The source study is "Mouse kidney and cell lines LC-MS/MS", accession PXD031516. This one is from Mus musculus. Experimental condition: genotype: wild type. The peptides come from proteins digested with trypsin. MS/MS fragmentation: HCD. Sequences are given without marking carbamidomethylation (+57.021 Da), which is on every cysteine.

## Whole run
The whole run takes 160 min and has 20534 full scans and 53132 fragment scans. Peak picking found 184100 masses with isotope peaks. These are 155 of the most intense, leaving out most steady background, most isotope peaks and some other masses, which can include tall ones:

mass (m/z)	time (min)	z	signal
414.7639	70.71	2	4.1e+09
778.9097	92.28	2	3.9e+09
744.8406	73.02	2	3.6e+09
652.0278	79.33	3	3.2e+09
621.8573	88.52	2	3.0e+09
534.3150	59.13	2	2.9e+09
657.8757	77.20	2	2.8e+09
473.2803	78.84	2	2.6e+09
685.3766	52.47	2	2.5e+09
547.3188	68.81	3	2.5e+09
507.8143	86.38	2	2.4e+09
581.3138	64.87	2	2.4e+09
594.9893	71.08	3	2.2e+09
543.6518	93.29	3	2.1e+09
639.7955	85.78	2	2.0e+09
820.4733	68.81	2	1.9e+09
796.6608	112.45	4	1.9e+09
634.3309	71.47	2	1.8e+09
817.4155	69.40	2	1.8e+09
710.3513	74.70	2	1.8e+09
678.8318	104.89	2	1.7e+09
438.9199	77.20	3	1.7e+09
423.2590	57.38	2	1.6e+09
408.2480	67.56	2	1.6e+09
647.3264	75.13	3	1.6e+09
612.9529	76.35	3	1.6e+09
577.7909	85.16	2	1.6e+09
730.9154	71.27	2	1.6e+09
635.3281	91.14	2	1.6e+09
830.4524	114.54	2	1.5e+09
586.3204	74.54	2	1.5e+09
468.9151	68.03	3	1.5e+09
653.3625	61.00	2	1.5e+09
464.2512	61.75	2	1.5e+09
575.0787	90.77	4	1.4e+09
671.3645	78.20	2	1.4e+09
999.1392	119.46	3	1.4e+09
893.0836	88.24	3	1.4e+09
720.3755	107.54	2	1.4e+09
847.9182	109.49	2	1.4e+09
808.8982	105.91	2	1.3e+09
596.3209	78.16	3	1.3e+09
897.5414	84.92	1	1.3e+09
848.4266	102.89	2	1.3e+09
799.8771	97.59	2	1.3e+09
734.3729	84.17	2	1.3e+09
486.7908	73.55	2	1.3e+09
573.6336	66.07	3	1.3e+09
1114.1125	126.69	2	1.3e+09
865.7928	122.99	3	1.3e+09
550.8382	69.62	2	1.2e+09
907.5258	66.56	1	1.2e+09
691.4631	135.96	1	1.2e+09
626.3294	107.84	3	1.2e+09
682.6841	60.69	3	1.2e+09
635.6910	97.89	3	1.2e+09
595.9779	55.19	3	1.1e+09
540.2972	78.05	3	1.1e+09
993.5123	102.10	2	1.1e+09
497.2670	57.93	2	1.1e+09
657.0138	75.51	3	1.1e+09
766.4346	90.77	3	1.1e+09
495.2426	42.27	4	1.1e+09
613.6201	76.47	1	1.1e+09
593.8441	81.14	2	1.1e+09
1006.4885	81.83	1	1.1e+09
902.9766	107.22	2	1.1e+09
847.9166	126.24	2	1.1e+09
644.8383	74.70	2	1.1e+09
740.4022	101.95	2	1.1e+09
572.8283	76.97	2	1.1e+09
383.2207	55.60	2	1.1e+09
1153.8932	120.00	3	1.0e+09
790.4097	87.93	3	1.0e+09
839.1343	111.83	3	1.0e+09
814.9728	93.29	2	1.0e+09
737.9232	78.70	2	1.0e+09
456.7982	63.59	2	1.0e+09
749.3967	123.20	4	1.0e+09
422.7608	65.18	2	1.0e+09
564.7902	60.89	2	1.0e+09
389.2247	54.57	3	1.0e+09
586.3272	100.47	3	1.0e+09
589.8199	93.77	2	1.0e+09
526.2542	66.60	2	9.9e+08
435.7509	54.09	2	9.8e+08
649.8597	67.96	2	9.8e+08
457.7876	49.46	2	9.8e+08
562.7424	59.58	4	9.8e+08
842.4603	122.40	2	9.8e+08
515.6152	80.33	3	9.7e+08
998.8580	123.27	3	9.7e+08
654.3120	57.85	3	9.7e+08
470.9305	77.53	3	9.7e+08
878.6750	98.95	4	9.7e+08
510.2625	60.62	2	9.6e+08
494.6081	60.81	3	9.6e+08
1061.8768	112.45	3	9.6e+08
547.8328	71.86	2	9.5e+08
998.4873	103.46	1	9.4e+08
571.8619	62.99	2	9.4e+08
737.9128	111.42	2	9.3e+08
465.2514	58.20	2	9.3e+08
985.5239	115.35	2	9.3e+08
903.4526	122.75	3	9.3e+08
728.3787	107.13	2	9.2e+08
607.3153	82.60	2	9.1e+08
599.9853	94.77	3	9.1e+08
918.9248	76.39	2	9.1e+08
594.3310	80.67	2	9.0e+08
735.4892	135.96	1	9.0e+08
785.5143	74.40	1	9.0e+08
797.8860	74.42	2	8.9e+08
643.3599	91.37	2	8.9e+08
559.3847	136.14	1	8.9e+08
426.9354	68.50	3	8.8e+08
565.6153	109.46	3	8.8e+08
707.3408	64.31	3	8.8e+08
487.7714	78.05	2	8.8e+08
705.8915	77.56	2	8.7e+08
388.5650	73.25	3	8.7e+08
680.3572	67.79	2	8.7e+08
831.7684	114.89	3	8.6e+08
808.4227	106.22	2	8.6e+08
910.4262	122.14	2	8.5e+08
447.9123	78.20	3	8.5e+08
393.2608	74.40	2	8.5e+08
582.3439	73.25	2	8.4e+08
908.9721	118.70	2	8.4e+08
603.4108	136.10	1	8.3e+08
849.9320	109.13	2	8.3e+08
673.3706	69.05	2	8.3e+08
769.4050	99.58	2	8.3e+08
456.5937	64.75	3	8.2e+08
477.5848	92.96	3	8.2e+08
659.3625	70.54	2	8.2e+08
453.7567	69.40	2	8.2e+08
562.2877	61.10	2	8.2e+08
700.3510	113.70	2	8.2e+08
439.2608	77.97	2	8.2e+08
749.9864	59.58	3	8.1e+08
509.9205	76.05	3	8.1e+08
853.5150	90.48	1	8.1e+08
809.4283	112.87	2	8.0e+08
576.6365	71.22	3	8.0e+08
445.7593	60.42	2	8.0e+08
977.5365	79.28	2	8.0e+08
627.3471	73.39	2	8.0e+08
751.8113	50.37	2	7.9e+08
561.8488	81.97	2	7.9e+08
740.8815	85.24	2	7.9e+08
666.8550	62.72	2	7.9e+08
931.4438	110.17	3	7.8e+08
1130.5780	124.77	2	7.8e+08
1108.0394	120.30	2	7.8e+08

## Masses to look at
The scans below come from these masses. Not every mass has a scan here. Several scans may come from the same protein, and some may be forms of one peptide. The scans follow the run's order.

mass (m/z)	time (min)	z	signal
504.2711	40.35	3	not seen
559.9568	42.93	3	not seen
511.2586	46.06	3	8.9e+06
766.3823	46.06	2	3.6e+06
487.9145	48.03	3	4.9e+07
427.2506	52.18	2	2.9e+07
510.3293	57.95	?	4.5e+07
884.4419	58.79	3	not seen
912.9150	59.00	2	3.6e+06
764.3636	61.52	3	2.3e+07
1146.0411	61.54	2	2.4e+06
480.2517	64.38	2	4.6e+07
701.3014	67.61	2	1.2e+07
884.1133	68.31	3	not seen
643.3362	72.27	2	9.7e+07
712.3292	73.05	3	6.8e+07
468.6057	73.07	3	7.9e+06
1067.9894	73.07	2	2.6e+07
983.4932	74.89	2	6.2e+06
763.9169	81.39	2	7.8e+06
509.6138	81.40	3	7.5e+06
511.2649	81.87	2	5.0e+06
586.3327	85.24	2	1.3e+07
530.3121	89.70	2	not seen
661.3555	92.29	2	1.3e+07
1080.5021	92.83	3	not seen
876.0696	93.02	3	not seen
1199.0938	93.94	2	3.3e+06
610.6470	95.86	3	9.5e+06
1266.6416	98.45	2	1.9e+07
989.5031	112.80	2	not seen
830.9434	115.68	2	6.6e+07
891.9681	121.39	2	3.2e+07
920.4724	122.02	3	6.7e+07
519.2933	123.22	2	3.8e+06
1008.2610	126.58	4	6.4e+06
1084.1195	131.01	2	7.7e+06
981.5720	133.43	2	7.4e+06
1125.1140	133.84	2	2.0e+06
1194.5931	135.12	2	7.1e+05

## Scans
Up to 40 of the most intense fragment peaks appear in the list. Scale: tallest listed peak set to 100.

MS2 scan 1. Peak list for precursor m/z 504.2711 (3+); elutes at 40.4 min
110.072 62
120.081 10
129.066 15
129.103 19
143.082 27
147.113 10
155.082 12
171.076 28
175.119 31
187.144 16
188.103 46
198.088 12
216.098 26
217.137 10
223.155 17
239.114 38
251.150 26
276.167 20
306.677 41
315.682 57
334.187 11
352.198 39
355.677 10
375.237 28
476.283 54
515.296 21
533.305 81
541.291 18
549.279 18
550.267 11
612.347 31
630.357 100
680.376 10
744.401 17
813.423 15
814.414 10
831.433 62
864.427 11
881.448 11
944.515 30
Labelled peaks: 175.119 is y1 +R, 276.167 is y2 +T, 375.237 is y3 +V, 476.283 is y4 +T, 533.305 is y5 +G, 630.357 is y6 +P, 315.682 is y6²⁺, 744.401 is y7 +N, 831.433 is y8 +S, 944.515 is y9 +I, 541.291 is y10²⁺ +H, 216.098 is b2 +NT, 680.376 is b6, 881.448 is b8 +SN, 515.296 is y5-H2O, 612.347 is y6-H2O, 306.677 is y6-H2O²⁺, 813.423 is y8-H2O, 814.414 is y8-NH3, 198.088 is b2-H2O, 549.279 is b5-H2O, 550.267 is b5-NH3, 864.427 is b8-NH3, 188.103 is a2, 155.082 is int PG, 223.155 is int HI-CO, 239.114 is int TH, 251.150 is int HI, 334.187 is int ITH-H2O, 352.198 is int ITH, 110.072 is imm H
Proposed peptide: NTITHISNPGTVTR
Conf.: 0.99
Alternatives: n/a

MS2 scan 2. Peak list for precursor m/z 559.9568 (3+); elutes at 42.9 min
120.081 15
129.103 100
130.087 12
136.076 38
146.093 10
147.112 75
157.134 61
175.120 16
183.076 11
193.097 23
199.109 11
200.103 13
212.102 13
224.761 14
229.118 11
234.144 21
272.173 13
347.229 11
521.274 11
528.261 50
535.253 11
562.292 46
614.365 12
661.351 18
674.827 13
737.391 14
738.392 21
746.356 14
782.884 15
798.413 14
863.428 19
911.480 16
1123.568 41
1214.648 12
Labelled peaks: 147.112 is y1 +K, 234.144 is y2 +S, 347.229 is y3 +L, 661.351 is y6 +NAE, 798.413 is y7 +H, 911.480 is y8 +L, 1123.568 is y10 +PD, 562.292 is y10²⁺, 782.884 is y14²⁺, 129.103 is y1-H2O, 130.087 is y1-NH3, 674.827 is y12-NH3²⁺, 863.428 is b8-NH3, 157.134 is a2, 200.103 is int AQ, 212.102 is int NP, 229.118 is int DL
Proposed peptide: LAQQNPDLHNAELSK
Conf.: 0.99
Alternatives: n/a

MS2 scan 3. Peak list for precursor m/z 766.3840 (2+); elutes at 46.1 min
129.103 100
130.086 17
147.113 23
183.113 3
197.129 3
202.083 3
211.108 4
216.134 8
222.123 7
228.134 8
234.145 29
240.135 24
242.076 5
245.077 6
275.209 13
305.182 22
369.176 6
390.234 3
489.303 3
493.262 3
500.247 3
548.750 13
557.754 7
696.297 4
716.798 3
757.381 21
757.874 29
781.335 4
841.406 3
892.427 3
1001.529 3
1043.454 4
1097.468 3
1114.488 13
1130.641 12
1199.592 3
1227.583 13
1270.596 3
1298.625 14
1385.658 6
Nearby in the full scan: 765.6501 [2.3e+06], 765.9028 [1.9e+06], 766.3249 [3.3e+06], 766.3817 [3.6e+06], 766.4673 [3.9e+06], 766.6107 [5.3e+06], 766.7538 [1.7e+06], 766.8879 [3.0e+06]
Labelled peaks: 147.113 is y1 +K, 234.145 is y2 +S, 305.182 is y3 +A, 489.303 is y5 +AL, 557.754 is b9²⁺, 1227.583 is b10 +L, 1298.625 is b11 +A, 1385.658 is b12 +S, 129.103 is y1-H2O, 130.086 is y1-NH3, 216.134 is y2-H2O, 1097.468 is b9-NH3, 548.750 is b9-H2O²⁺, 1199.592 is a10, 757.381 is precursor-H2O²⁺, 757.874 is precursor-NH3²⁺
Proposed peptide: QELEREEEALASK
Conf.: 0.90
Alternatives: n/a

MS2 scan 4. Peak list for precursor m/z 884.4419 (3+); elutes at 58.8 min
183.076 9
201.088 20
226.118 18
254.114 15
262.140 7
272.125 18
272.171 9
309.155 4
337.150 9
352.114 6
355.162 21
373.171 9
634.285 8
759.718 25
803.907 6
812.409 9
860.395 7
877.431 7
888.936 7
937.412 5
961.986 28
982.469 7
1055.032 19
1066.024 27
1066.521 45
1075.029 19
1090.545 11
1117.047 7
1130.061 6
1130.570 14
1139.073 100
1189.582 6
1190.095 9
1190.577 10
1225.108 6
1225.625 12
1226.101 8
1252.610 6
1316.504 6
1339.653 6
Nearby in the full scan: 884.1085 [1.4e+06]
Labelled peaks: 262.140 is y2 +DK, 1339.653 is y14, 812.409 is y16²⁺ +QR, 961.986 is y19²⁺ +GLE, 1055.032 is y20²⁺ +W, 1090.545 is y21²⁺ +A, 1139.073 is y22²⁺ +P, 1189.582 is y23²⁺ +T, 1225.108 is y24²⁺ +A, 201.088 is b2 +EA, 272.125 is b3 +A, 373.171 is b4 +T, 803.907 is b16²⁺, 1130.061 is y22-H2O²⁺, 1130.570 is y22-NH3²⁺, 183.076 is b2-H2O, 254.114 is b3-H2O, 355.162 is b4-H2O, 226.118 is int PGA
Proposed peptide: EAATPAWGLEQRPGAAERPEAGAADK isolated at M+2
Conf.: 0.90
Alternatives: n/a

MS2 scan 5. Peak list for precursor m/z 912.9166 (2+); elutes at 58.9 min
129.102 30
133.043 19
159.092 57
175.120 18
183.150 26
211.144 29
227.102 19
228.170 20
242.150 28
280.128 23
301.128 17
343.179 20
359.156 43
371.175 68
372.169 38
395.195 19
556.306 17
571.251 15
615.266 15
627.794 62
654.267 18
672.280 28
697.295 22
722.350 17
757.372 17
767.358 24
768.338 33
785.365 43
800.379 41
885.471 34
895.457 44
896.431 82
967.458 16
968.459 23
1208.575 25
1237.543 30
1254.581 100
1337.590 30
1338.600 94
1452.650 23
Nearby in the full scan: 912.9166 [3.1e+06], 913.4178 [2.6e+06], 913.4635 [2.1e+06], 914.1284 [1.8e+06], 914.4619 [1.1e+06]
Labelled peaks: 359.156 is y3 +PEN, 1254.581 is y12, 627.794 is y12²⁺, 571.251 is b5, 1338.600 is b13, 1237.543 is y12-NH3, 280.128 is b3-H2O, 371.175 is int PLC, 395.195 is int PPAE, 133.043 is imm C(cam)
Proposed peptide: EAPLCPPAECAAAKPEN
Conf.: 0.60
Alternatives: n/a

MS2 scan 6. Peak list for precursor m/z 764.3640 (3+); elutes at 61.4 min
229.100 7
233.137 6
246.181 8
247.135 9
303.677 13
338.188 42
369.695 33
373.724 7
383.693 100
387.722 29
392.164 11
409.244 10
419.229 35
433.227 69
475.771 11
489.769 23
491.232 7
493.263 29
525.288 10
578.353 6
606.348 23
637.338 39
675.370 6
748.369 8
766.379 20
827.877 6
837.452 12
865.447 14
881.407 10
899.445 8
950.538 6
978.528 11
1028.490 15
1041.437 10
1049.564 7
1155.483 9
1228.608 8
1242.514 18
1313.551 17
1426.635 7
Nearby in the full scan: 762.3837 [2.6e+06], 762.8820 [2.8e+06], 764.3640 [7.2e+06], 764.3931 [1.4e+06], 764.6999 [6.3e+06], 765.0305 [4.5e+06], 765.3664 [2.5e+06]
Labelled peaks: 246.181 is y2 +VK, 409.244 is y3 +Y, 637.338 is y5 +PM, 881.407 is y7 +DE, 1041.437 is y8 +C, 1155.483 is y9 +N, 1242.514 is y10 +S, 1313.551 is y11 +A, 1426.635 is y12 +L, 493.263 is b4, 247.135 is b4²⁺, 606.348 is b5 +L, 303.677 is b5²⁺, 766.379 is b6 +C, 383.693 is b6²⁺, 865.447 is b7 +V, 433.227 is b7²⁺, 978.528 is b8 +L, 489.769 is b8²⁺, 1049.564 is b9 +A, 525.288 is b9²⁺, 827.877 is b14²⁺, 748.369 is b6-H2O, 578.353 is a5, 837.452 is a7, 950.538 is a8, 229.100 is int PM, 392.164 is int PMY, 491.232 is int PMYV
Proposed peptide: RQAHLCVLASNCDEPMYVK
Conf.: 0.99
Alternatives: n/a

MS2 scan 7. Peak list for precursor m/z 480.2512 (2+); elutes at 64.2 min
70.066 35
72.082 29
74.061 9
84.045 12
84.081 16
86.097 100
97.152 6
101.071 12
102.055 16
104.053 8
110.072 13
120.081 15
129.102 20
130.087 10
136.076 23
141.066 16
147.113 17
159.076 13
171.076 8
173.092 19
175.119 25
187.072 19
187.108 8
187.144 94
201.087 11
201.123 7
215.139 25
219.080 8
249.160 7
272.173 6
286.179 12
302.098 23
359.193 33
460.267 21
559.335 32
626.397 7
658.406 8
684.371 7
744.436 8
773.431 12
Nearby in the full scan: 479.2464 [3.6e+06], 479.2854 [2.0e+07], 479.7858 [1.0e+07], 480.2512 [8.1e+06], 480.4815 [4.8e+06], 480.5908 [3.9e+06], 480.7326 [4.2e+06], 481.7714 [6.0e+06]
Labelled peaks: 175.119 is y1 +R, 460.267 is y3 +WV, 559.335 is y4 +V, 658.406 is y5 +V, 773.431 is y6 +D, 187.072 is b2 +AD, 302.098 is b3 +D, 159.076 is a2, 72.082 is imm V
Proposed peptide: ADDVVWVR
Conf.: 0.99
Alternatives: n/a

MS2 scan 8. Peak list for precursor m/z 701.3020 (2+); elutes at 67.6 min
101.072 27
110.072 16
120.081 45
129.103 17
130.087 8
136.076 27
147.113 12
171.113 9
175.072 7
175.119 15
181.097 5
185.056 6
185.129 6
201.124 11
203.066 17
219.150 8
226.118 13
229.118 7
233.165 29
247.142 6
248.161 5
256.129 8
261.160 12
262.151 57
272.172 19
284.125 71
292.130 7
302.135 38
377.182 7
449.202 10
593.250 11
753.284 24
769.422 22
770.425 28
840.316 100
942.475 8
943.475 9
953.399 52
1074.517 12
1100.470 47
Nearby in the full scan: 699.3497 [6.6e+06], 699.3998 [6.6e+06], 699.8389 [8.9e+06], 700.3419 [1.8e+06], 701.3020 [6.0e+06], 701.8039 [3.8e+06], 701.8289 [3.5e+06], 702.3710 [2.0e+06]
Labelled peaks: 175.119 is y1 +R, 262.151 is y2 +S, 377.182 is y3 +D, 593.250 is y5 +SE, 753.284 is y6 +C, 840.316 is y7 +S, 953.399 is y8 +L, 1100.470 is y9 +F, 203.066 is b2 +DS, 302.135 is b3 +V, 449.202 is b4 +F, 185.056 is b2-H2O, 284.125 is b3-H2O, 175.072 is a2, 201.124 is int LS, 219.150 is int VF-CO, 233.165 is int FL-CO, 247.142 is int VF, 261.160 is int FL, 120.081 is imm F
Proposed peptide: DSVFLSCSEDSR
Conf.: 0.99
Alternatives: n/a

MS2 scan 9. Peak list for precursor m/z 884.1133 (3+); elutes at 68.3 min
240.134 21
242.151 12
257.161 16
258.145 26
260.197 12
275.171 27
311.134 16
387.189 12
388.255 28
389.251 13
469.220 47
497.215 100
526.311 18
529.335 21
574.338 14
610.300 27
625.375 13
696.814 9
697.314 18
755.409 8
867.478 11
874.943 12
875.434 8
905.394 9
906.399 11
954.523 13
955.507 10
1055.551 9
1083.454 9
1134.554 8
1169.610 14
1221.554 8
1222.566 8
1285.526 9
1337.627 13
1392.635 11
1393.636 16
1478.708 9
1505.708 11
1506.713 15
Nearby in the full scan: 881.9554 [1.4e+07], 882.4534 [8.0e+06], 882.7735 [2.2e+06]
Labelled peaks: 389.251 is y3 +TLR, 526.311 is y4 +H, 625.375 is y5 +V, 867.478 is y7 +NQ, 954.523 is y8 +S, 1055.551 is y9 +T, 1169.610 is y10 +N, 258.145 is b2 +EK, 387.189 is b3 +E, 240.134 is b2-H2O
Proposed peptide: EKELESIKETYENTSNQVHTLR isolated at M+2
Conf.: 0.90
Alternatives: n/a

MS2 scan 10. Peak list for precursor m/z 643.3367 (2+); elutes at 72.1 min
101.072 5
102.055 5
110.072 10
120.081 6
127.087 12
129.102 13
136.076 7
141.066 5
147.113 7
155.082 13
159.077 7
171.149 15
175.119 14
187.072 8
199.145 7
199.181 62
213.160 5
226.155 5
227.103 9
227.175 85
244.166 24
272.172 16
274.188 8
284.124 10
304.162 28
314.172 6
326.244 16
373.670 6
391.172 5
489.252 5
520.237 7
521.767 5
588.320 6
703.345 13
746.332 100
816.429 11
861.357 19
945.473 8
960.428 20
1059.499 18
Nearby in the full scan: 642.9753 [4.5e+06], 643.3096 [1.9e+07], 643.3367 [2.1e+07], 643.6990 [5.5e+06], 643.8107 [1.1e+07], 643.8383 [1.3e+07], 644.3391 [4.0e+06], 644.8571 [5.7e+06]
Labelled peaks: 175.119 is y1 +R, 304.162 is y2 +E, 520.237 is y4 +TD, 746.332 is y6 +PE, 373.670 is y6²⁺, 861.357 is y7 +D, 960.428 is y8 +V, 1059.499 is y9 +V, 227.175 is b2 +LL, 326.244 is b3 +V, 199.181 is a2, 171.149 is int VV-CO, 199.145 is int VV, 213.160 is int LV, 227.103 is int PE, 314.172 is int VVD, 102.055 is imm E
Proposed peptide: LLVVDPETDER
Conf.: 0.99
Alternatives: n/a
Likely interfering peptide: GEGPELDVNMPK (2+), giving 147.113 is y1, 187.072 is b2, 244.166 is y2, 489.252 is y4, 588.320 is y5, 703.345 is y6, 816.429 is y7, 945.473 is y8

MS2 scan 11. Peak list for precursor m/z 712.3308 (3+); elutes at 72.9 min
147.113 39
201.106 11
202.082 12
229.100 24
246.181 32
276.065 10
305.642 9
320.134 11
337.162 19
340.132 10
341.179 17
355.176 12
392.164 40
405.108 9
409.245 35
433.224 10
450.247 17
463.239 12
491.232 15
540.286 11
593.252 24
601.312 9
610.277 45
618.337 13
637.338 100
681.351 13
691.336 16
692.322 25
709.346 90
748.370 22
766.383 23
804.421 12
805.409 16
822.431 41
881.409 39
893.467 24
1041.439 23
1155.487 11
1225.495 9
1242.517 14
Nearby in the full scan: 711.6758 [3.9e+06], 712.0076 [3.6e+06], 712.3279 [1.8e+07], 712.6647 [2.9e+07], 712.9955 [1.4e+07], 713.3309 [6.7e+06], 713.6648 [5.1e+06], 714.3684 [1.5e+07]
Relative to scan 6, the neutral mass is about 156.10 Da lighter. Shared peaks include that scan's y2, y3, y5, y7, y8, y9 and y10. Shifted by that mass, divided by the ion's charge: that scan's b4 to 337.162 (b3 here), b5 to 450.247 (b4 here), b6 to 610.277 (b5 here), b6²⁺ to 305.642 (b5²⁺ here), b7 to 709.346 (b6 here).
Labelled peaks: 147.113 is y1 +K, 246.181 is y2 +V, 409.245 is y3 +Y, 540.286 is y4 +M, 637.338 is y5 +P, 766.383 is y6 +E, 881.409 is y7 +D, 1041.439 is y8 +C, 1155.487 is y9 +N, 1242.517 is y10 +S, 337.162 is b3 +QAH, 450.247 is b4 +L, 610.277 is b5 +C, 305.642 is b5²⁺, 709.346 is b6 +V, 355.176 is b6²⁺, 822.431 is b7 +L, 893.467 is b8 +A, 748.370 is y6-H2O, 1225.495 is y10-NH3, 320.134 is b3-NH3, 433.224 is b4-NH3, 593.252 is b5-NH3, 691.336 is b6-H2O, 692.322 is b6-NH3, 804.421 is b7-H2O, 805.409 is b7-NH3, 681.351 is a6, 201.106 is int PM-CO, 202.082 is int SN, 229.100 is int PM, 276.065 is int CD, 392.164 is int PMY, 405.108 is int CDE, 491.232 is int PMYV
Proposed peptide: QAHLCVLASNCDEPMYVK
Conf.: 0.99
Alternatives: n/a

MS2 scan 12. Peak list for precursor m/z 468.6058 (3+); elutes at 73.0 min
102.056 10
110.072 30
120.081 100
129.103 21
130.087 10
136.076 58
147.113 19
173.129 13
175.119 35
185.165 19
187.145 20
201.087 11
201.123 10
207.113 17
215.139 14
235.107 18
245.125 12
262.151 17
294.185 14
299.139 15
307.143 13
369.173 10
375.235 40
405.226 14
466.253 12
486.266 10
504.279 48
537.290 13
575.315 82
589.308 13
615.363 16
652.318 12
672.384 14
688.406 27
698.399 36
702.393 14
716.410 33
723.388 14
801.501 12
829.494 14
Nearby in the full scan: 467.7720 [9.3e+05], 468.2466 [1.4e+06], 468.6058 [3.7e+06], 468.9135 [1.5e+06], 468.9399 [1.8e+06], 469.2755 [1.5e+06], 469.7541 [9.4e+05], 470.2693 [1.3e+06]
Labelled peaks: 175.119 is y1 +R, 262.151 is y2 +S, 375.235 is y3 +L, 504.279 is y4 +E, 575.315 is y5 +A, 688.406 is y6 +L, 405.226 is b3 +FTR, 615.363 is b5 +PL, 716.410 is b6 +T, 829.494 is b7 +L, 245.125 is y2-NH3, 486.266 is y4-H2O, 698.399 is b6-H2O, 801.501 is a7, 173.129 is int LS-CO, 187.145 is int LT-CO, 201.087 is int AE, 201.123 is int LS, 215.139 is int LT, 102.056 is imm E, 120.081 is imm F
Proposed peptide: FTRPLTLAELSR
Conf.: 0.99
Alternatives: n/a

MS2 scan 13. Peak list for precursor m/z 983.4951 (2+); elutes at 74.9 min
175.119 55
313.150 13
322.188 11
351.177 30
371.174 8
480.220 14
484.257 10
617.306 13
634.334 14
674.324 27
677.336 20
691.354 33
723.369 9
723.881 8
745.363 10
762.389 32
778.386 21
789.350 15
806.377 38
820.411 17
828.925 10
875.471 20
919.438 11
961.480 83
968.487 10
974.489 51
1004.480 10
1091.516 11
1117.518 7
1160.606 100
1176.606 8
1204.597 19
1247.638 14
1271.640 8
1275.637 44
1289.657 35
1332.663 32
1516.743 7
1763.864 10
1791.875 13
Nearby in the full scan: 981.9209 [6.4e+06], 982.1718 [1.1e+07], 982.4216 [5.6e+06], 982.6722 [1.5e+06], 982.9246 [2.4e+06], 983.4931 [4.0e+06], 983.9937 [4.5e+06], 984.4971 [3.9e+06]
Labelled peaks: 175.119 is y1 +R, 322.188 is y2 +F, 634.334 is y5 +PSQ, 691.354 is y6 +G, 762.389 is y7 +A, 875.471 is y8 +L, 1160.606 is y11 +PTS, 1289.657 is y12 +E, 828.925 is y15²⁺ +PNR, 677.336 is b6, 806.377 is b7 +E, 1004.480 is b9 +PT, 1091.516 is b10 +S, 1204.597 is b11 +L, 1275.637 is b12 +A, 1332.663 is b13 +G, 1516.743 is b15 +PS, 1791.875 is b17 +QF, 617.306 is y5-NH3, 674.324 is y6-NH3, 745.363 is y7-NH3, 1271.640 is y12-H2O, 820.411 is y15-NH3²⁺, 789.350 is b7-NH3, 778.386 is a7, 1176.606 is a11, 1247.638 is a12, 1763.864 is a17, 974.489 is precursor-H2O²⁺, 313.150 is int TPN
Proposed peptide: (-17.03)-QPTPNREPTSLAGPSQFR
Conf.: 0.99
Alternatives: n/a

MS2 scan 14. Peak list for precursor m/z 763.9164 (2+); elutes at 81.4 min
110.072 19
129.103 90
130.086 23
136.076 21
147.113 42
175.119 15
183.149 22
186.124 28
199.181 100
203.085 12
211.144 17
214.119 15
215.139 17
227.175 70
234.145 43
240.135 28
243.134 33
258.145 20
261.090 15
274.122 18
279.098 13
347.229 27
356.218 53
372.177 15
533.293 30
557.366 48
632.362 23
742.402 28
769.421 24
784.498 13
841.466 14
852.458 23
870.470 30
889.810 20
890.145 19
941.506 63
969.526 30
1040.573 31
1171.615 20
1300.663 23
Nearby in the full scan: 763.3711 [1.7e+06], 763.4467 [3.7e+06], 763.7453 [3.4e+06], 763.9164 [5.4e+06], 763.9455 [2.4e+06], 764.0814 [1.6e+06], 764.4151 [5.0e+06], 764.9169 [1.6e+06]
Labelled peaks: 147.113 is y1 +K, 533.293 is y5, 632.362 is y6 +V, 769.421 is y7 +H, 870.470 is y8 +T, 941.506 is y9 +A, 1040.573 is y10 +V, 1171.615 is y11 +M, 1300.663 is y12 +E, 227.175 is b2 +LL, 356.218 is b3 +E, 129.103 is y1-H2O, 130.086 is y1-NH3, 258.145 is y2-H2O, 852.458 is y8-H2O, 199.181 is a2, 215.139 is int LE-CO, 243.134 is int LE, 261.090 is int EM, 110.072 is imm H
Proposed peptide: LLEMVATHVGSLEK
Conf.: 0.99
Alternatives: n/a

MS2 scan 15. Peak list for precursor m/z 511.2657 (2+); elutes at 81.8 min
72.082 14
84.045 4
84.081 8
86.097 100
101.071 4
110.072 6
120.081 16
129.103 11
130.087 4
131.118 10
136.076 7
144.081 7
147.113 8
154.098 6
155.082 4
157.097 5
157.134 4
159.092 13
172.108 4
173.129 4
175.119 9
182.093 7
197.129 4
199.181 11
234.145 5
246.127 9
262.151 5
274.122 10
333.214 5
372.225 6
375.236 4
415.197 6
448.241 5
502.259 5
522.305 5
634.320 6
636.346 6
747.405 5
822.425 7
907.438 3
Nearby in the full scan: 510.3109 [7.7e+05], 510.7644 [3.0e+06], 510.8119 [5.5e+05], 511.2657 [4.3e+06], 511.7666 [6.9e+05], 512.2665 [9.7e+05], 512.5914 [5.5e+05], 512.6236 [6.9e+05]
Labelled peaks: 175.119 is y1 +R, 262.151 is y2 +S, 375.236 is y3 +L, 522.305 is y4 +F, 636.346 is y5 +N, 822.425 is y6 +W, 182.093 is b2-H2O, 101.071 is a1, 172.108 is a2, 502.259 is precursor-H2O²⁺, 84.045 is imm Q-NH3, 86.097 is imm L/I, 120.081 is imm F, 159.092 is imm W
Proposed peptide: QAWNFLSR
Conf.: 0.98
Alternatives: n/a
Likely interfering peptide: ICIWDVSK (2+), giving 147.113 is y1, 234.145 is y2, 274.122 is b2, 333.214 is y3, 448.241 is y4, 634.320 is y5, 747.405 is y6, 907.438 is y7

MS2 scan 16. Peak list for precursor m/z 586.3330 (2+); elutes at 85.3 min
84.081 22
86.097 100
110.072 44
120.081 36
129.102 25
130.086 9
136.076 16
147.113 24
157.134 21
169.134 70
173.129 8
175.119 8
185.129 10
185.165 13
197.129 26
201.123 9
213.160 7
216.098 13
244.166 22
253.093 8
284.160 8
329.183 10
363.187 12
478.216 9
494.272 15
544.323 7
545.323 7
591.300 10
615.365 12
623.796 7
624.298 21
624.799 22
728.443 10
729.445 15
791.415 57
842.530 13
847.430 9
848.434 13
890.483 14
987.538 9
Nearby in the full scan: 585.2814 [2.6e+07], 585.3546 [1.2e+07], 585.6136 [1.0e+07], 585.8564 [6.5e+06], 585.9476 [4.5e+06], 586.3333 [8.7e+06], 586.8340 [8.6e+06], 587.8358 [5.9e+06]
Labelled peaks: 147.113 is y1 +K, 363.187 is y3 +TD, 478.216 is y4 +D, 591.300 is y5 +L, 791.415 is y7 +SL, 890.483 is y8 +V, 987.538 is y9 +P, 494.272 is y9²⁺, 185.129 is b2 +LA, 129.102 is y1-H2O, 130.086 is y1-NH3, 157.134 is a2, 284.160 is int PVS, 84.081 is imm K-NH3, 86.097 is imm L/I
Proposed peptide: LAPVSLLDTDK
Conf.: 0.99
Alternatives: n/a

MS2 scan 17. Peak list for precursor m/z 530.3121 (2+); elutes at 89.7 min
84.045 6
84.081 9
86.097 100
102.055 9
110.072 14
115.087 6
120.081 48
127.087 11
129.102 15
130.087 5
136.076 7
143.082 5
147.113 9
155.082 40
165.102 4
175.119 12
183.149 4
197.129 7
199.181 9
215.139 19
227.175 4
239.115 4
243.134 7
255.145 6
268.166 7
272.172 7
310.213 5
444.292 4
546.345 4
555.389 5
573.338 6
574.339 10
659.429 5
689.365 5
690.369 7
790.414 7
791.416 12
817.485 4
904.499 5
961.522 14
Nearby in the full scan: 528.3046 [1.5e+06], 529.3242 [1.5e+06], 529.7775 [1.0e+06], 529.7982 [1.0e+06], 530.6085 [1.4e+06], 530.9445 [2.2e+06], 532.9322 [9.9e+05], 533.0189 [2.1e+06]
Labelled peaks: 147.113 is y1 +K, 555.389 is y5, 817.485 is y7 +DF, 243.134 is b2 +LE, 129.102 is y1-H2O, 130.087 is y1-NH3, 215.139 is a2, 197.129 is int PV, 310.213 is int PVI, 84.045 is imm E-H2O, 84.081 is imm K-NH3, 86.097 is imm L/I, 102.055 is imm E, 120.081 is imm F
Proposed peptide: LEDFPVIVK
Conf.: 0.90
Alternatives: n/a

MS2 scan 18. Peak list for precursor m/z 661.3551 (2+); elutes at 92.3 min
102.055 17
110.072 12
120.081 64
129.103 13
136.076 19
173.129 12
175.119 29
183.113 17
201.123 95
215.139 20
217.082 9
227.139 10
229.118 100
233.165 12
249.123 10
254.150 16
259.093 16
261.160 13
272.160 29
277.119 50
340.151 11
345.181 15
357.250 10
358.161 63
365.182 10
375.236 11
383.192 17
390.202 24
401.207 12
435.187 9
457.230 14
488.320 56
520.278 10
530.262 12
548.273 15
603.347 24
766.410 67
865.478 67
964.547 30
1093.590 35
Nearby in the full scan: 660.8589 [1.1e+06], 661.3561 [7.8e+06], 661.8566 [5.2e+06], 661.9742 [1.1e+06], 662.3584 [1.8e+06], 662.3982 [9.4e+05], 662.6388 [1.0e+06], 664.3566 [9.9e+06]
Labelled peaks: 175.119 is y1 +R, 375.236 is y3 +SI, 488.320 is y4 +L, 603.347 is y5 +D, 766.410 is y6 +Y, 865.478 is y7 +V, 964.547 is y8 +V, 1093.590 is y9 +E, 229.118 is b2 +VE, 358.161 is b3 +E, 457.230 is b4 +V, 340.151 is b3-H2O, 201.123 is a2, 259.093 is int EE, 102.055 is imm E, 136.076 is imm Y
Proposed peptide: VEEVVYDLSIR
Conf.: 0.99
Alternatives: n/a

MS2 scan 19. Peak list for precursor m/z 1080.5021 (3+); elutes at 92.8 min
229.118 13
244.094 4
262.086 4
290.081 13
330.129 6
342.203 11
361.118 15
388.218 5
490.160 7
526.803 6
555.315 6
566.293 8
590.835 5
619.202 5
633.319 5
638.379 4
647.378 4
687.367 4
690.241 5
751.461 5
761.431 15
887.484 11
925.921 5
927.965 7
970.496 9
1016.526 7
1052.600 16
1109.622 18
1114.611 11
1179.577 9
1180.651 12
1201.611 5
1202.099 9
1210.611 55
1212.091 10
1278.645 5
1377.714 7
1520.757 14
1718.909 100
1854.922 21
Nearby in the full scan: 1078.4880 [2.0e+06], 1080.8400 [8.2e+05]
Labelled peaks: 633.319 is y5, 970.496 is y8 +SHL, 1854.922 is y16, 927.965 is y16²⁺, 1210.611 is y22²⁺, 290.081 is b2 +CE, 361.118 is b3 +A, 490.160 is b4 +E, 619.202 is b5 +E, 690.241 is b6 +A, 1201.611 is y22-H2O²⁺, 1202.099 is y22-NH3²⁺, 262.086 is a2, 330.129 is int EAE, 566.293 is int PPAATQ
Proposed peptide: CEAEEAEPPAATQPQTSETQISHLLESER isolated at M+1
Conf.: 0.90
Alternatives: n/a

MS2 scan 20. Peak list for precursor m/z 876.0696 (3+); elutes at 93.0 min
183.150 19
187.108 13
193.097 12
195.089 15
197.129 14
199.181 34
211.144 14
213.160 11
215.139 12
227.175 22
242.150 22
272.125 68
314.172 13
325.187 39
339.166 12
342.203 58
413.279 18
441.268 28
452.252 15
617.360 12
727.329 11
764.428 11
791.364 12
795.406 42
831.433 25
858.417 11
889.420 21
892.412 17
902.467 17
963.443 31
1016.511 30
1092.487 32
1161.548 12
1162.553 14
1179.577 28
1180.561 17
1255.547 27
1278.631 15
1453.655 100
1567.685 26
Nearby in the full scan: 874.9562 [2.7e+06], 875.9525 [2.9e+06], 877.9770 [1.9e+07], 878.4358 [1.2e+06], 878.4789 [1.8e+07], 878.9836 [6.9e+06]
Labelled peaks: 339.166 is y5²⁺, 791.364 is y6 +N, 892.412 is y7 +T, 963.443 is y8 +A, 1092.487 is y9 +E, 1255.547 is y10 +Y, 1453.655 is y12 +PT, 727.329 is y12²⁺, 1567.685 is y13 +N, 889.420 is y15²⁺ +PI, 272.125 is b3 +AAE, 314.172 is int AEI, 325.187 is int PIN
Proposed peptide: AAEIGYEDPINPTYEATNAMYHR
Conf.: 0.90
Alternatives: n/a

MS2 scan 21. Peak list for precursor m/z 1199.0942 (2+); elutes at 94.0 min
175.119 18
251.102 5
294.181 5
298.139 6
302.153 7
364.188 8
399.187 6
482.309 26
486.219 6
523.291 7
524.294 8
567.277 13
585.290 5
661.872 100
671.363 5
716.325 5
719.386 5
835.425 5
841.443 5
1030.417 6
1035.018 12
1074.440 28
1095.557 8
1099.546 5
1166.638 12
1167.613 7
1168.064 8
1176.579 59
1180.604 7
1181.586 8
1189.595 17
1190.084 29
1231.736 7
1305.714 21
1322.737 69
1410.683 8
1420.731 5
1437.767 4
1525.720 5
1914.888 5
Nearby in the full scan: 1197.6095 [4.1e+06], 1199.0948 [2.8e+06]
Labelled peaks: 175.119 is y1 +R, 482.309 is y4 +PPL, 1322.737 is y11, 661.872 is y11²⁺, 1437.767 is y12 +D, 719.386 is y12²⁺, 1035.018 is y18²⁺, 1099.546 is y19²⁺ +E, 399.187 is b4, 486.219 is b5 +S, 585.290 is b6 +V, 716.325 is b7 +M, 1074.440 is b10 +NED, 1914.888 is b17, 1305.714 is y11-NH3, 1420.731 is y12-NH3, 567.277 is b6-H2O, 1189.595 is precursor-H2O²⁺, 1190.084 is precursor-NH3²⁺, 298.139 is int PEA
Proposed peptide: TPEASVMNEDPISNLCRPPLR isolated at M+1
Conf.: 0.99
Alternatives: n/a

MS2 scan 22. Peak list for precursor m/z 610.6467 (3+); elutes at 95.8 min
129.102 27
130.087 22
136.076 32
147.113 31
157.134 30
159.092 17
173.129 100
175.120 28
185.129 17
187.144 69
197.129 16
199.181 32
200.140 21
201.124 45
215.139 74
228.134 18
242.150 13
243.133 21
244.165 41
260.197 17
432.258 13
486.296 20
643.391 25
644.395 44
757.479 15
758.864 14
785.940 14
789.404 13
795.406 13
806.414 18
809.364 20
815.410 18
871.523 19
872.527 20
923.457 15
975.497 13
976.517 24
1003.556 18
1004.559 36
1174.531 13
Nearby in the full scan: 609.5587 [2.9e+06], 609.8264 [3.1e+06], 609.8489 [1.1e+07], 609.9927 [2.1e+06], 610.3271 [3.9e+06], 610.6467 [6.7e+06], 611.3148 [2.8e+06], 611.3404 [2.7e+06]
Labelled peaks: 175.120 is y1 +R, 432.258 is y3 +KE, 809.364 is y6 +MMD, 1174.531 is y9 +DHI, 758.864 is y12²⁺ +TQI, 815.410 is y13²⁺ +L, 201.124 is b2 +SI, 806.414 is y13-H2O²⁺, 1003.556 is b9-H2O, 173.129 is a2
Proposed peptide: SILTQIDHIMMDKER
Conf.: 0.90
Alternatives: n/a

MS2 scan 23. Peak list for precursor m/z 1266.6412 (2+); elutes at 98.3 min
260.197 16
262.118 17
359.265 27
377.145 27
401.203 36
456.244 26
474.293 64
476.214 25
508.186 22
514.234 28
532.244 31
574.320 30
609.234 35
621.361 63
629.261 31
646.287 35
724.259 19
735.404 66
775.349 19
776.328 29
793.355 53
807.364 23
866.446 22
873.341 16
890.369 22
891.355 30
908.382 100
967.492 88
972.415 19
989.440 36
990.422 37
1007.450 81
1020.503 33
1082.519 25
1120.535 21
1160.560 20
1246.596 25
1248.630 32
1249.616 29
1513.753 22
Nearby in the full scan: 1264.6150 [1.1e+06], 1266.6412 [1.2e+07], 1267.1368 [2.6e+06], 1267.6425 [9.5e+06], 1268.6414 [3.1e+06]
Labelled peaks: no ion series assigned
Proposed peptide: no reliable match

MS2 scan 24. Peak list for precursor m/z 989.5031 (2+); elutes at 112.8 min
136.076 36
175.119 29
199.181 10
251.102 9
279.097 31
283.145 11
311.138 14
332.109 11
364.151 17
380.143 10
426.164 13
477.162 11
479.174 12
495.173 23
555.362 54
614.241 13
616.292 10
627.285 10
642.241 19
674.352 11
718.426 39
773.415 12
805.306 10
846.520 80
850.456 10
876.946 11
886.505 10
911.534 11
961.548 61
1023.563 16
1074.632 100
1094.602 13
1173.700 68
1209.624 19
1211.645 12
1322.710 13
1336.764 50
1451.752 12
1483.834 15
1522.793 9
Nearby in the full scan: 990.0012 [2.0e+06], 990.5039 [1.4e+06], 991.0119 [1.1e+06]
Labelled peaks: 175.119 is y1 +R, 555.362 is y5, 718.426 is y6 +Y, 846.520 is y7 +K, 961.548 is y8 +D, 1074.632 is y9 +L, 1173.700 is y10 +V, 1336.764 is y11 +Y, 1483.834 is y12 +F, 850.456 is y14²⁺ +TD, 279.097 is b2 +YD, 380.143 is b3 +T, 495.173 is b4 +D, 642.241 is b5 +F, 805.306 is b6 +Y, 477.162 is b4-H2O, 251.102 is a2, 283.145 is int FY-CO, 311.138 is int FY, 332.109 is int DTD, 364.151 is int TDF, 426.164 is int DFY, 479.174 is int DTDF, 136.076 is imm Y
Proposed peptide: YDTDFYVLDKYPLAVR
Conf.: 0.99
Alternatives: n/a

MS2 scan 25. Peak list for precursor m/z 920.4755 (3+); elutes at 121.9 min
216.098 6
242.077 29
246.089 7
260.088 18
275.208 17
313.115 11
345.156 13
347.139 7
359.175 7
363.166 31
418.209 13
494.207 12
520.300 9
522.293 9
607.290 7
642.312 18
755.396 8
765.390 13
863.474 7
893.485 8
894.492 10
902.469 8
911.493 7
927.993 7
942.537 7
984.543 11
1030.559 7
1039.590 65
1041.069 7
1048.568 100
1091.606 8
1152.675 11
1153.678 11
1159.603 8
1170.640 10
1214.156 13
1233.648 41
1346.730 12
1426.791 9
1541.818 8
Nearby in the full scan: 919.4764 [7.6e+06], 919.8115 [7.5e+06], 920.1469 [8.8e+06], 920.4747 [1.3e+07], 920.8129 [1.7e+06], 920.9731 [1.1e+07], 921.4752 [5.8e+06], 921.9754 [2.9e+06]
Labelled peaks: no ion series assigned
Proposed peptide: unknown

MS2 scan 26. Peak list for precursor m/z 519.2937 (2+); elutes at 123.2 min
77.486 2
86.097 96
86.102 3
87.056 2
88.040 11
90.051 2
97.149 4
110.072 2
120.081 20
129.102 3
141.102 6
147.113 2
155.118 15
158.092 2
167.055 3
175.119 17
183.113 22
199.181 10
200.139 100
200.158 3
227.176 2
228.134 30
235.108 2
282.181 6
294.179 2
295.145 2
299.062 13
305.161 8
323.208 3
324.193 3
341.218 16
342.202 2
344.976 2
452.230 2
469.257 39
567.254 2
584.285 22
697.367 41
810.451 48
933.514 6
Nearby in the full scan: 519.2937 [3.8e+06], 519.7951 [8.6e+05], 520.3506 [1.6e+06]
Labelled peaks: 175.119 is y1 +R, 469.257 is y3 +FF, 584.285 is y4 +D, 697.367 is y5 +I, 810.451 is y6 +L, 228.134 is b2 +NL, 341.218 is b3 +L, 158.092 is y1-NH3, 305.161 is y2-NH3, 452.230 is y3-NH3, 567.254 is y4-NH3, 323.208 is b3-H2O, 324.193 is b3-NH3, 87.056 is a1, 200.139 is a2, 199.181 is int LL-CO, 227.176 is int LL, 295.145 is int FF, 342.202 is int LID, 86.097 is imm L/I, 88.040 is imm D, 120.081 is imm F
Proposed peptide: NLLIDFFR
Conf.: 0.99
Alternatives: n/a

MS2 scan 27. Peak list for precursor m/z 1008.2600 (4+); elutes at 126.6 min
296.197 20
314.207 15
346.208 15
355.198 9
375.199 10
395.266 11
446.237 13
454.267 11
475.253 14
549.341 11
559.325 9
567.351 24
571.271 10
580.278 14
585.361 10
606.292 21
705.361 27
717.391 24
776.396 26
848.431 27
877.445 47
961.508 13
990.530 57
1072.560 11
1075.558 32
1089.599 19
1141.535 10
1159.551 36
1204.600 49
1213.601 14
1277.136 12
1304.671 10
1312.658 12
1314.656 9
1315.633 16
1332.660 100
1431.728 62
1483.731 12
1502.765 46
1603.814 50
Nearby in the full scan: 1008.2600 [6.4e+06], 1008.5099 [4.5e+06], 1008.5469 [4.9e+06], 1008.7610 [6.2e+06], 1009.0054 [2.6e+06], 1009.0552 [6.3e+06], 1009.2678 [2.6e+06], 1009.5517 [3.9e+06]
Labelled peaks: 346.208 is y3 +AQK, 475.253 is y4 +E, 606.292 is y5 +M, 705.361 is y6 +V, 776.396 is y7 +A, 877.445 is y8 +T, 990.530 is y9 +L, 1089.599 is y10 +V, 1159.551 is b11, 580.278 is b11²⁺, 1277.136 is b24²⁺, 1312.658 is b25²⁺ +A, 1141.535 is b11-H2O, 571.271 is b11-H2O²⁺, 296.197 is int VLT-H2O, 314.207 is int VLT
Proposed peptide: APPPHQSTQSQPLASGSFLHQLDQATSQVLTAVMEAQK isolated at M+1
Conf.: 0.85
Alternatives: n/a

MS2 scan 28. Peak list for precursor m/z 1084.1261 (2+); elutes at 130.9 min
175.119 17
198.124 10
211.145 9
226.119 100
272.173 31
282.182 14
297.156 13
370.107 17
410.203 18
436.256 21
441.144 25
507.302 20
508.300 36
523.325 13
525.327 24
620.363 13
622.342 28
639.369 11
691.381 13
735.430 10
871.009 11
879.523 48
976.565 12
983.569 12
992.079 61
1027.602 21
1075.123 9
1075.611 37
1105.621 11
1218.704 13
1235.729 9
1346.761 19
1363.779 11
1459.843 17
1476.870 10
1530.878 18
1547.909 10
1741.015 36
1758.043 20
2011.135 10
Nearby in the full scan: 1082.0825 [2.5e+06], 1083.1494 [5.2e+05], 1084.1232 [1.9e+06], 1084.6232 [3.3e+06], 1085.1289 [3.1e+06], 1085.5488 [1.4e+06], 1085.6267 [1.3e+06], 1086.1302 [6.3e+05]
Labelled peaks: 175.119 is y1 +R, 272.173 is y2 +P, 525.327 is y4 +PR, 639.369 is y5 +N, 1235.729 is y10, 1363.779 is y11 +Q, 1476.870 is y12 +L, 1547.909 is y13 +A, 1758.043 is y15 +PL, 879.523 is y15²⁺, 992.079 is y17²⁺ +PQ, 1027.602 is y18²⁺ +A, 410.203 is b4, 691.381 is b7 +PLA, 508.300 is y4-NH3, 622.342 is y5-NH3, 735.430 is y6-NH3, 976.565 is y8-NH3, 1105.621 is y9-NH3, 1218.704 is y10-NH3, 1346.761 is y11-NH3, 1459.843 is y12-NH3, 1530.878 is y13-NH3, 1741.015 is y15-NH3, 871.009 is y15-NH3²⁺, 983.569 is y17-NH3²⁺, 1075.123 is precursor-H2O²⁺, 1075.611 is precursor-NH3²⁺, 198.124 is int PQ-CO, 211.145 is int PL, 226.119 is int PQ, 282.182 is int PLA, 297.156 is int APQ, 436.256 is int PQPL, 523.325 is int PLALQ
Proposed peptide: (+42.01)-AAPQPLALQLEQLLNPRPR
Conf.: 0.99
Alternatives: n/a

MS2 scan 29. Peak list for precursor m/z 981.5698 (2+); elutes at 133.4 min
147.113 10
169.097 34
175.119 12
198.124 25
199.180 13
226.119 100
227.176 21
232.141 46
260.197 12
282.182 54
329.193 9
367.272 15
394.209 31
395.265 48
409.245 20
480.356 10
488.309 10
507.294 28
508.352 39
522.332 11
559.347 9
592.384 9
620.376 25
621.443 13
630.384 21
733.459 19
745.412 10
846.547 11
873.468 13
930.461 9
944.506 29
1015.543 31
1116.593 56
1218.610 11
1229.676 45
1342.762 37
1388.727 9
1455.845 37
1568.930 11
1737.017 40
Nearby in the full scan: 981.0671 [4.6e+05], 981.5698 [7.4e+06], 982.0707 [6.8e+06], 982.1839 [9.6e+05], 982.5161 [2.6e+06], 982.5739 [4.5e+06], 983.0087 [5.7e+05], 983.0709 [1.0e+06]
Labelled peaks: 147.113 is y1 +K, 260.197 is y2 +L, 488.309 is y4 +EV, 559.347 is y5 +A, 630.384 is y6 +A, 745.412 is y7 +D, 873.468 is y8 +Q, 944.506 is y9 +A, 1015.543 is y10 +A, 1116.593 is y11 +T, 1229.676 is y12 +L, 1342.762 is y13 +L, 1455.845 is y14 +L, 1568.930 is y15 +I, 1737.017 is y17 +PA, 226.119 is b2 +PQ, 394.209 is b4 +PA, 507.294 is b5 +I, 620.376 is b6 +L, 733.459 is b7 +L, 846.547 is b8 +L, 198.124 is a2, 592.384 is a6, 169.097 is int PA, 199.180 is int IL-CO, 227.176 is int IL, 282.182 is int PAI, 395.265 is int PAIL, 508.352 is int PAILL
Proposed peptide: PQPAILLLTAAQDAAEVLK
Conf.: 0.99
Alternatives: n/a

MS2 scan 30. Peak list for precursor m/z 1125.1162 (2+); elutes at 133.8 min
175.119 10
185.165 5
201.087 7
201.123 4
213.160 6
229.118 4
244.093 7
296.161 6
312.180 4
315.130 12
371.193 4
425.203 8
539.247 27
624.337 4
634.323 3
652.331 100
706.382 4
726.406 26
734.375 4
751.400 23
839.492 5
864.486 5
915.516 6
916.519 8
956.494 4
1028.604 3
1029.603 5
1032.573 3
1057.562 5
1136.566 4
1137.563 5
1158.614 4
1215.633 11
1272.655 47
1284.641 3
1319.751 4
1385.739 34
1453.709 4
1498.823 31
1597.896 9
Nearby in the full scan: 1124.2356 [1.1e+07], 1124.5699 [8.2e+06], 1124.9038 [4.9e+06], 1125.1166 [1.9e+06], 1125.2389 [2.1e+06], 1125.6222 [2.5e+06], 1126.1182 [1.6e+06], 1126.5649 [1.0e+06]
Labelled peaks: 175.119 is y1 +R, 312.180 is y2 +H, 726.406 is y6, 839.492 is y7 +L, 1057.562 is y9 +SM, 1158.614 is y10 +T, 1215.633 is y11 +G, 1272.655 is y12 +G, 1385.739 is y13 +I, 1498.823 is y14 +I, 1597.896 is y15 +V, 296.161 is b3 +(-17.03)-QLA, 425.203 is b4 +E, 539.247 is b5 +N, 652.331 is b6 +L, 751.400 is b7 +V, 864.486 is b8 +I, 634.323 is b6-H2O, 734.375 is b7-NH3, 624.337 is a6, 185.165 is int LV-CO, 201.087 is int AE, 213.160 is int LV, 244.093 is int EN, 315.130 is int AEN
Proposed peptide: (-17.03)-QLAENLVIIGGTSMLPGFLHR
Conf.: 0.99
Alternatives: n/a

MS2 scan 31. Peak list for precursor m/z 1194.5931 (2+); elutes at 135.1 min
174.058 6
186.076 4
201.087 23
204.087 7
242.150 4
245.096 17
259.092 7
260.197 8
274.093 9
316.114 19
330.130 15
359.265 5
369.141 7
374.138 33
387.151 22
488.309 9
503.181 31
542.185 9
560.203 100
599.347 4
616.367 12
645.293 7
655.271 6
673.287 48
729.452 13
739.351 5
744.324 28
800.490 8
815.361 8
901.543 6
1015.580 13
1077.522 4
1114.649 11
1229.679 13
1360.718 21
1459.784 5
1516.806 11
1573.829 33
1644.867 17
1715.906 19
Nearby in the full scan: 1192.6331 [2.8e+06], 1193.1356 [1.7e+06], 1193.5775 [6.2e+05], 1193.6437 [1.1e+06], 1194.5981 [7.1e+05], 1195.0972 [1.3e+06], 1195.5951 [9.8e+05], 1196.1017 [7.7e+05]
Labelled peaks: 260.197 is y2 +LK, 359.265 is y3 +V, 488.309 is y4 +E, 616.367 is y5 +Q, 729.452 is y6 +L, 800.490 is y7 +A, 901.543 is y8 +T, 1015.580 is y9 +N, 1114.649 is y10 +V, 1229.679 is y11 +D, 1360.718 is y12 +M, 1459.784 is y13 +V, 1516.806 is y14 +G, 1573.829 is y15 +G, 1644.867 is y16 +A, 1715.906 is y17 +A, 174.058 is b1 +(+42.01)-M, 245.096 is b2 +A, 374.138 is b3 +E, 503.181 is b4 +E, 560.203 is b5 +G, 673.287 is b6 +I, 744.324 is b7 +A, 815.361 is b8 +A, 599.347 is y5-NH3, 655.271 is b6-H2O, 645.293 is a6, 201.087 is int AE, 242.150 is int LQ, 259.092 is int EE, 316.114 is int EEG, 330.130 is int AEE, 387.151 is int AEEG
Proposed peptide: (+42.01)-MAEEGIAAGGVMDVNTALQEVLK
Conf.: 0.99
Alternatives: n/a

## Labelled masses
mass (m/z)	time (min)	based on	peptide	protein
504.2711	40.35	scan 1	NTITHISNPGTVTR	Smtn
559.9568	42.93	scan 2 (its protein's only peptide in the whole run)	LAQQNPDLHNAELSK	Sox17 (rests on one peptide)
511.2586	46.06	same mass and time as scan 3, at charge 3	QELEREEEALASK	Smtn
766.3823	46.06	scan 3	QELEREEEALASK	Smtn
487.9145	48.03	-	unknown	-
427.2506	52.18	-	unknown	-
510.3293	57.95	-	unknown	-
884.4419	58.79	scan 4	EAATPAWGLEQRPGAAERPEAGAADK isolated at M+2	Custos
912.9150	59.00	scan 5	EAPLCPPAECAAAKPEN (uncertain)	Custos, if the peptide is right
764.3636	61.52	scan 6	RQAHLCVLASNCDEPMYVK	Rps12
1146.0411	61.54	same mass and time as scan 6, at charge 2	RQAHLCVLASNCDEPMYVK	Rps12
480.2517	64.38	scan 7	ADDVVWVR	Dars1
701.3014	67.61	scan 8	DSVFLSCSEDSR	Wdr77
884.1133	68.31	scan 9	EKELESIKETYENTSNQVHTLR isolated at M+2	Fmnl3
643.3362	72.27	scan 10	LLVVDPETDER	Nherf1
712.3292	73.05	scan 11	QAHLCVLASNCDEPMYVK	Rps12
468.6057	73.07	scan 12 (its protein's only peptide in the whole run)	FTRPLTLAELSR	Kti12 (rests on one peptide)
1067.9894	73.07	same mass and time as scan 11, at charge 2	QAHLCVLASNCDEPMYVK	Rps12
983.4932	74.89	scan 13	(-17.03)-QPTPNREPTSLAGPSQFR	Smtn
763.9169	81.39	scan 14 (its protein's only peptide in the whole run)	LLEMVATHVGSLEK	Ndc80 (rests on one peptide)
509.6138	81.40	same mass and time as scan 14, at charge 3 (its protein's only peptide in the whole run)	LLEMVATHVGSLEK	Ndc80 (rests on one peptide)
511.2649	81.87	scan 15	QAWNFLSR	Ascc3
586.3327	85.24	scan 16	LAPVSLLDTDK	Aatf
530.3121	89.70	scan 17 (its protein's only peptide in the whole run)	LEDFPVIVK	Fancd2 (rests on one peptide)
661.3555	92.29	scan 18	VEEVVYDLSIR	Tsn
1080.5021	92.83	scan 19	CEAEEAEPPAATQPQTSETQISHLLESER isolated at M+1	Acin1
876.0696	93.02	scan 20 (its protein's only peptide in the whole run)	AAEIGYEDPINPTYEATNAMYHR	Prodh (rests on one peptide)
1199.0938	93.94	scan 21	TPEASVMNEDPISNLCRPPLR isolated at M+1	Tor1aip1
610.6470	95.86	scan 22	SILTQIDHIMMDKER	Aatf
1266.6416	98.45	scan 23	unknown	-
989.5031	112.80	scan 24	YDTDFYVLDKYPLAVR	Dars1
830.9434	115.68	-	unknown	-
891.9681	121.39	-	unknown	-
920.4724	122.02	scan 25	unknown	-
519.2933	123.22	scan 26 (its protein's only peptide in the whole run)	NLLIDFFR	Rpf2 (rests on one peptide)
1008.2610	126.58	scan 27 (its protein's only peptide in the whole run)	APPPHQSTQSQPLASGSFLHQLDQATSQVLTAVMEAQK isolated at M+1	Kti12 (rests on one peptide)
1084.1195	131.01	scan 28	(+42.01)-AAPQPLALQLEQLLNPRPR	Aatf
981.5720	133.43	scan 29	PQPAILLLTAAQDAAEVLK	Tor1aip1
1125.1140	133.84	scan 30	(-17.03)-QLAENLVIIGGTSMLPGFLHR	Actr10
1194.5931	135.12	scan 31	(+42.01)-MAEEGIAAGGVMDVNTALQEVLK	Rps12

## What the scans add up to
- Scans 1, 3 and 13: 3 peptides of Smoothelin (Smtn, Q921U8). These scans cover residues 40-52, 307-324 and 505-518 of its 923 residues.
- Scans 6, 11 and 31: 3 peptides of Small ribosomal subunit protein eS12 (Rps12, P63323). These scans cover residues 1-23 and 45-63 of its 132 residues.
- Scans 7 and 24: 2 peptides of Aspartate--tRNA ligase, cytoplasmic (Dars1, Q922B2). These scans cover residues 56-63 and 384-399 of its 501 residues.
- Scans 12 and 27: 2 peptides of Protein KTI12 homolog (Kti12, Q9D1R2). These scans cover residues 250-287 and 306-317 of its 351 residues.
- Scans 16, 22 and 28: 3 peptides of Protein AATF (Aatf, Q9JKX4). These scans cover residues 2-20, 58-68 and 357-371 of its 526 residues.
- Scans 21 and 29: 2 peptides of Torsin-1A-interacting protein 1 (Tor1aip1, Q921T2). These scans cover residues 180-200 and 417-435 of its 595 residues.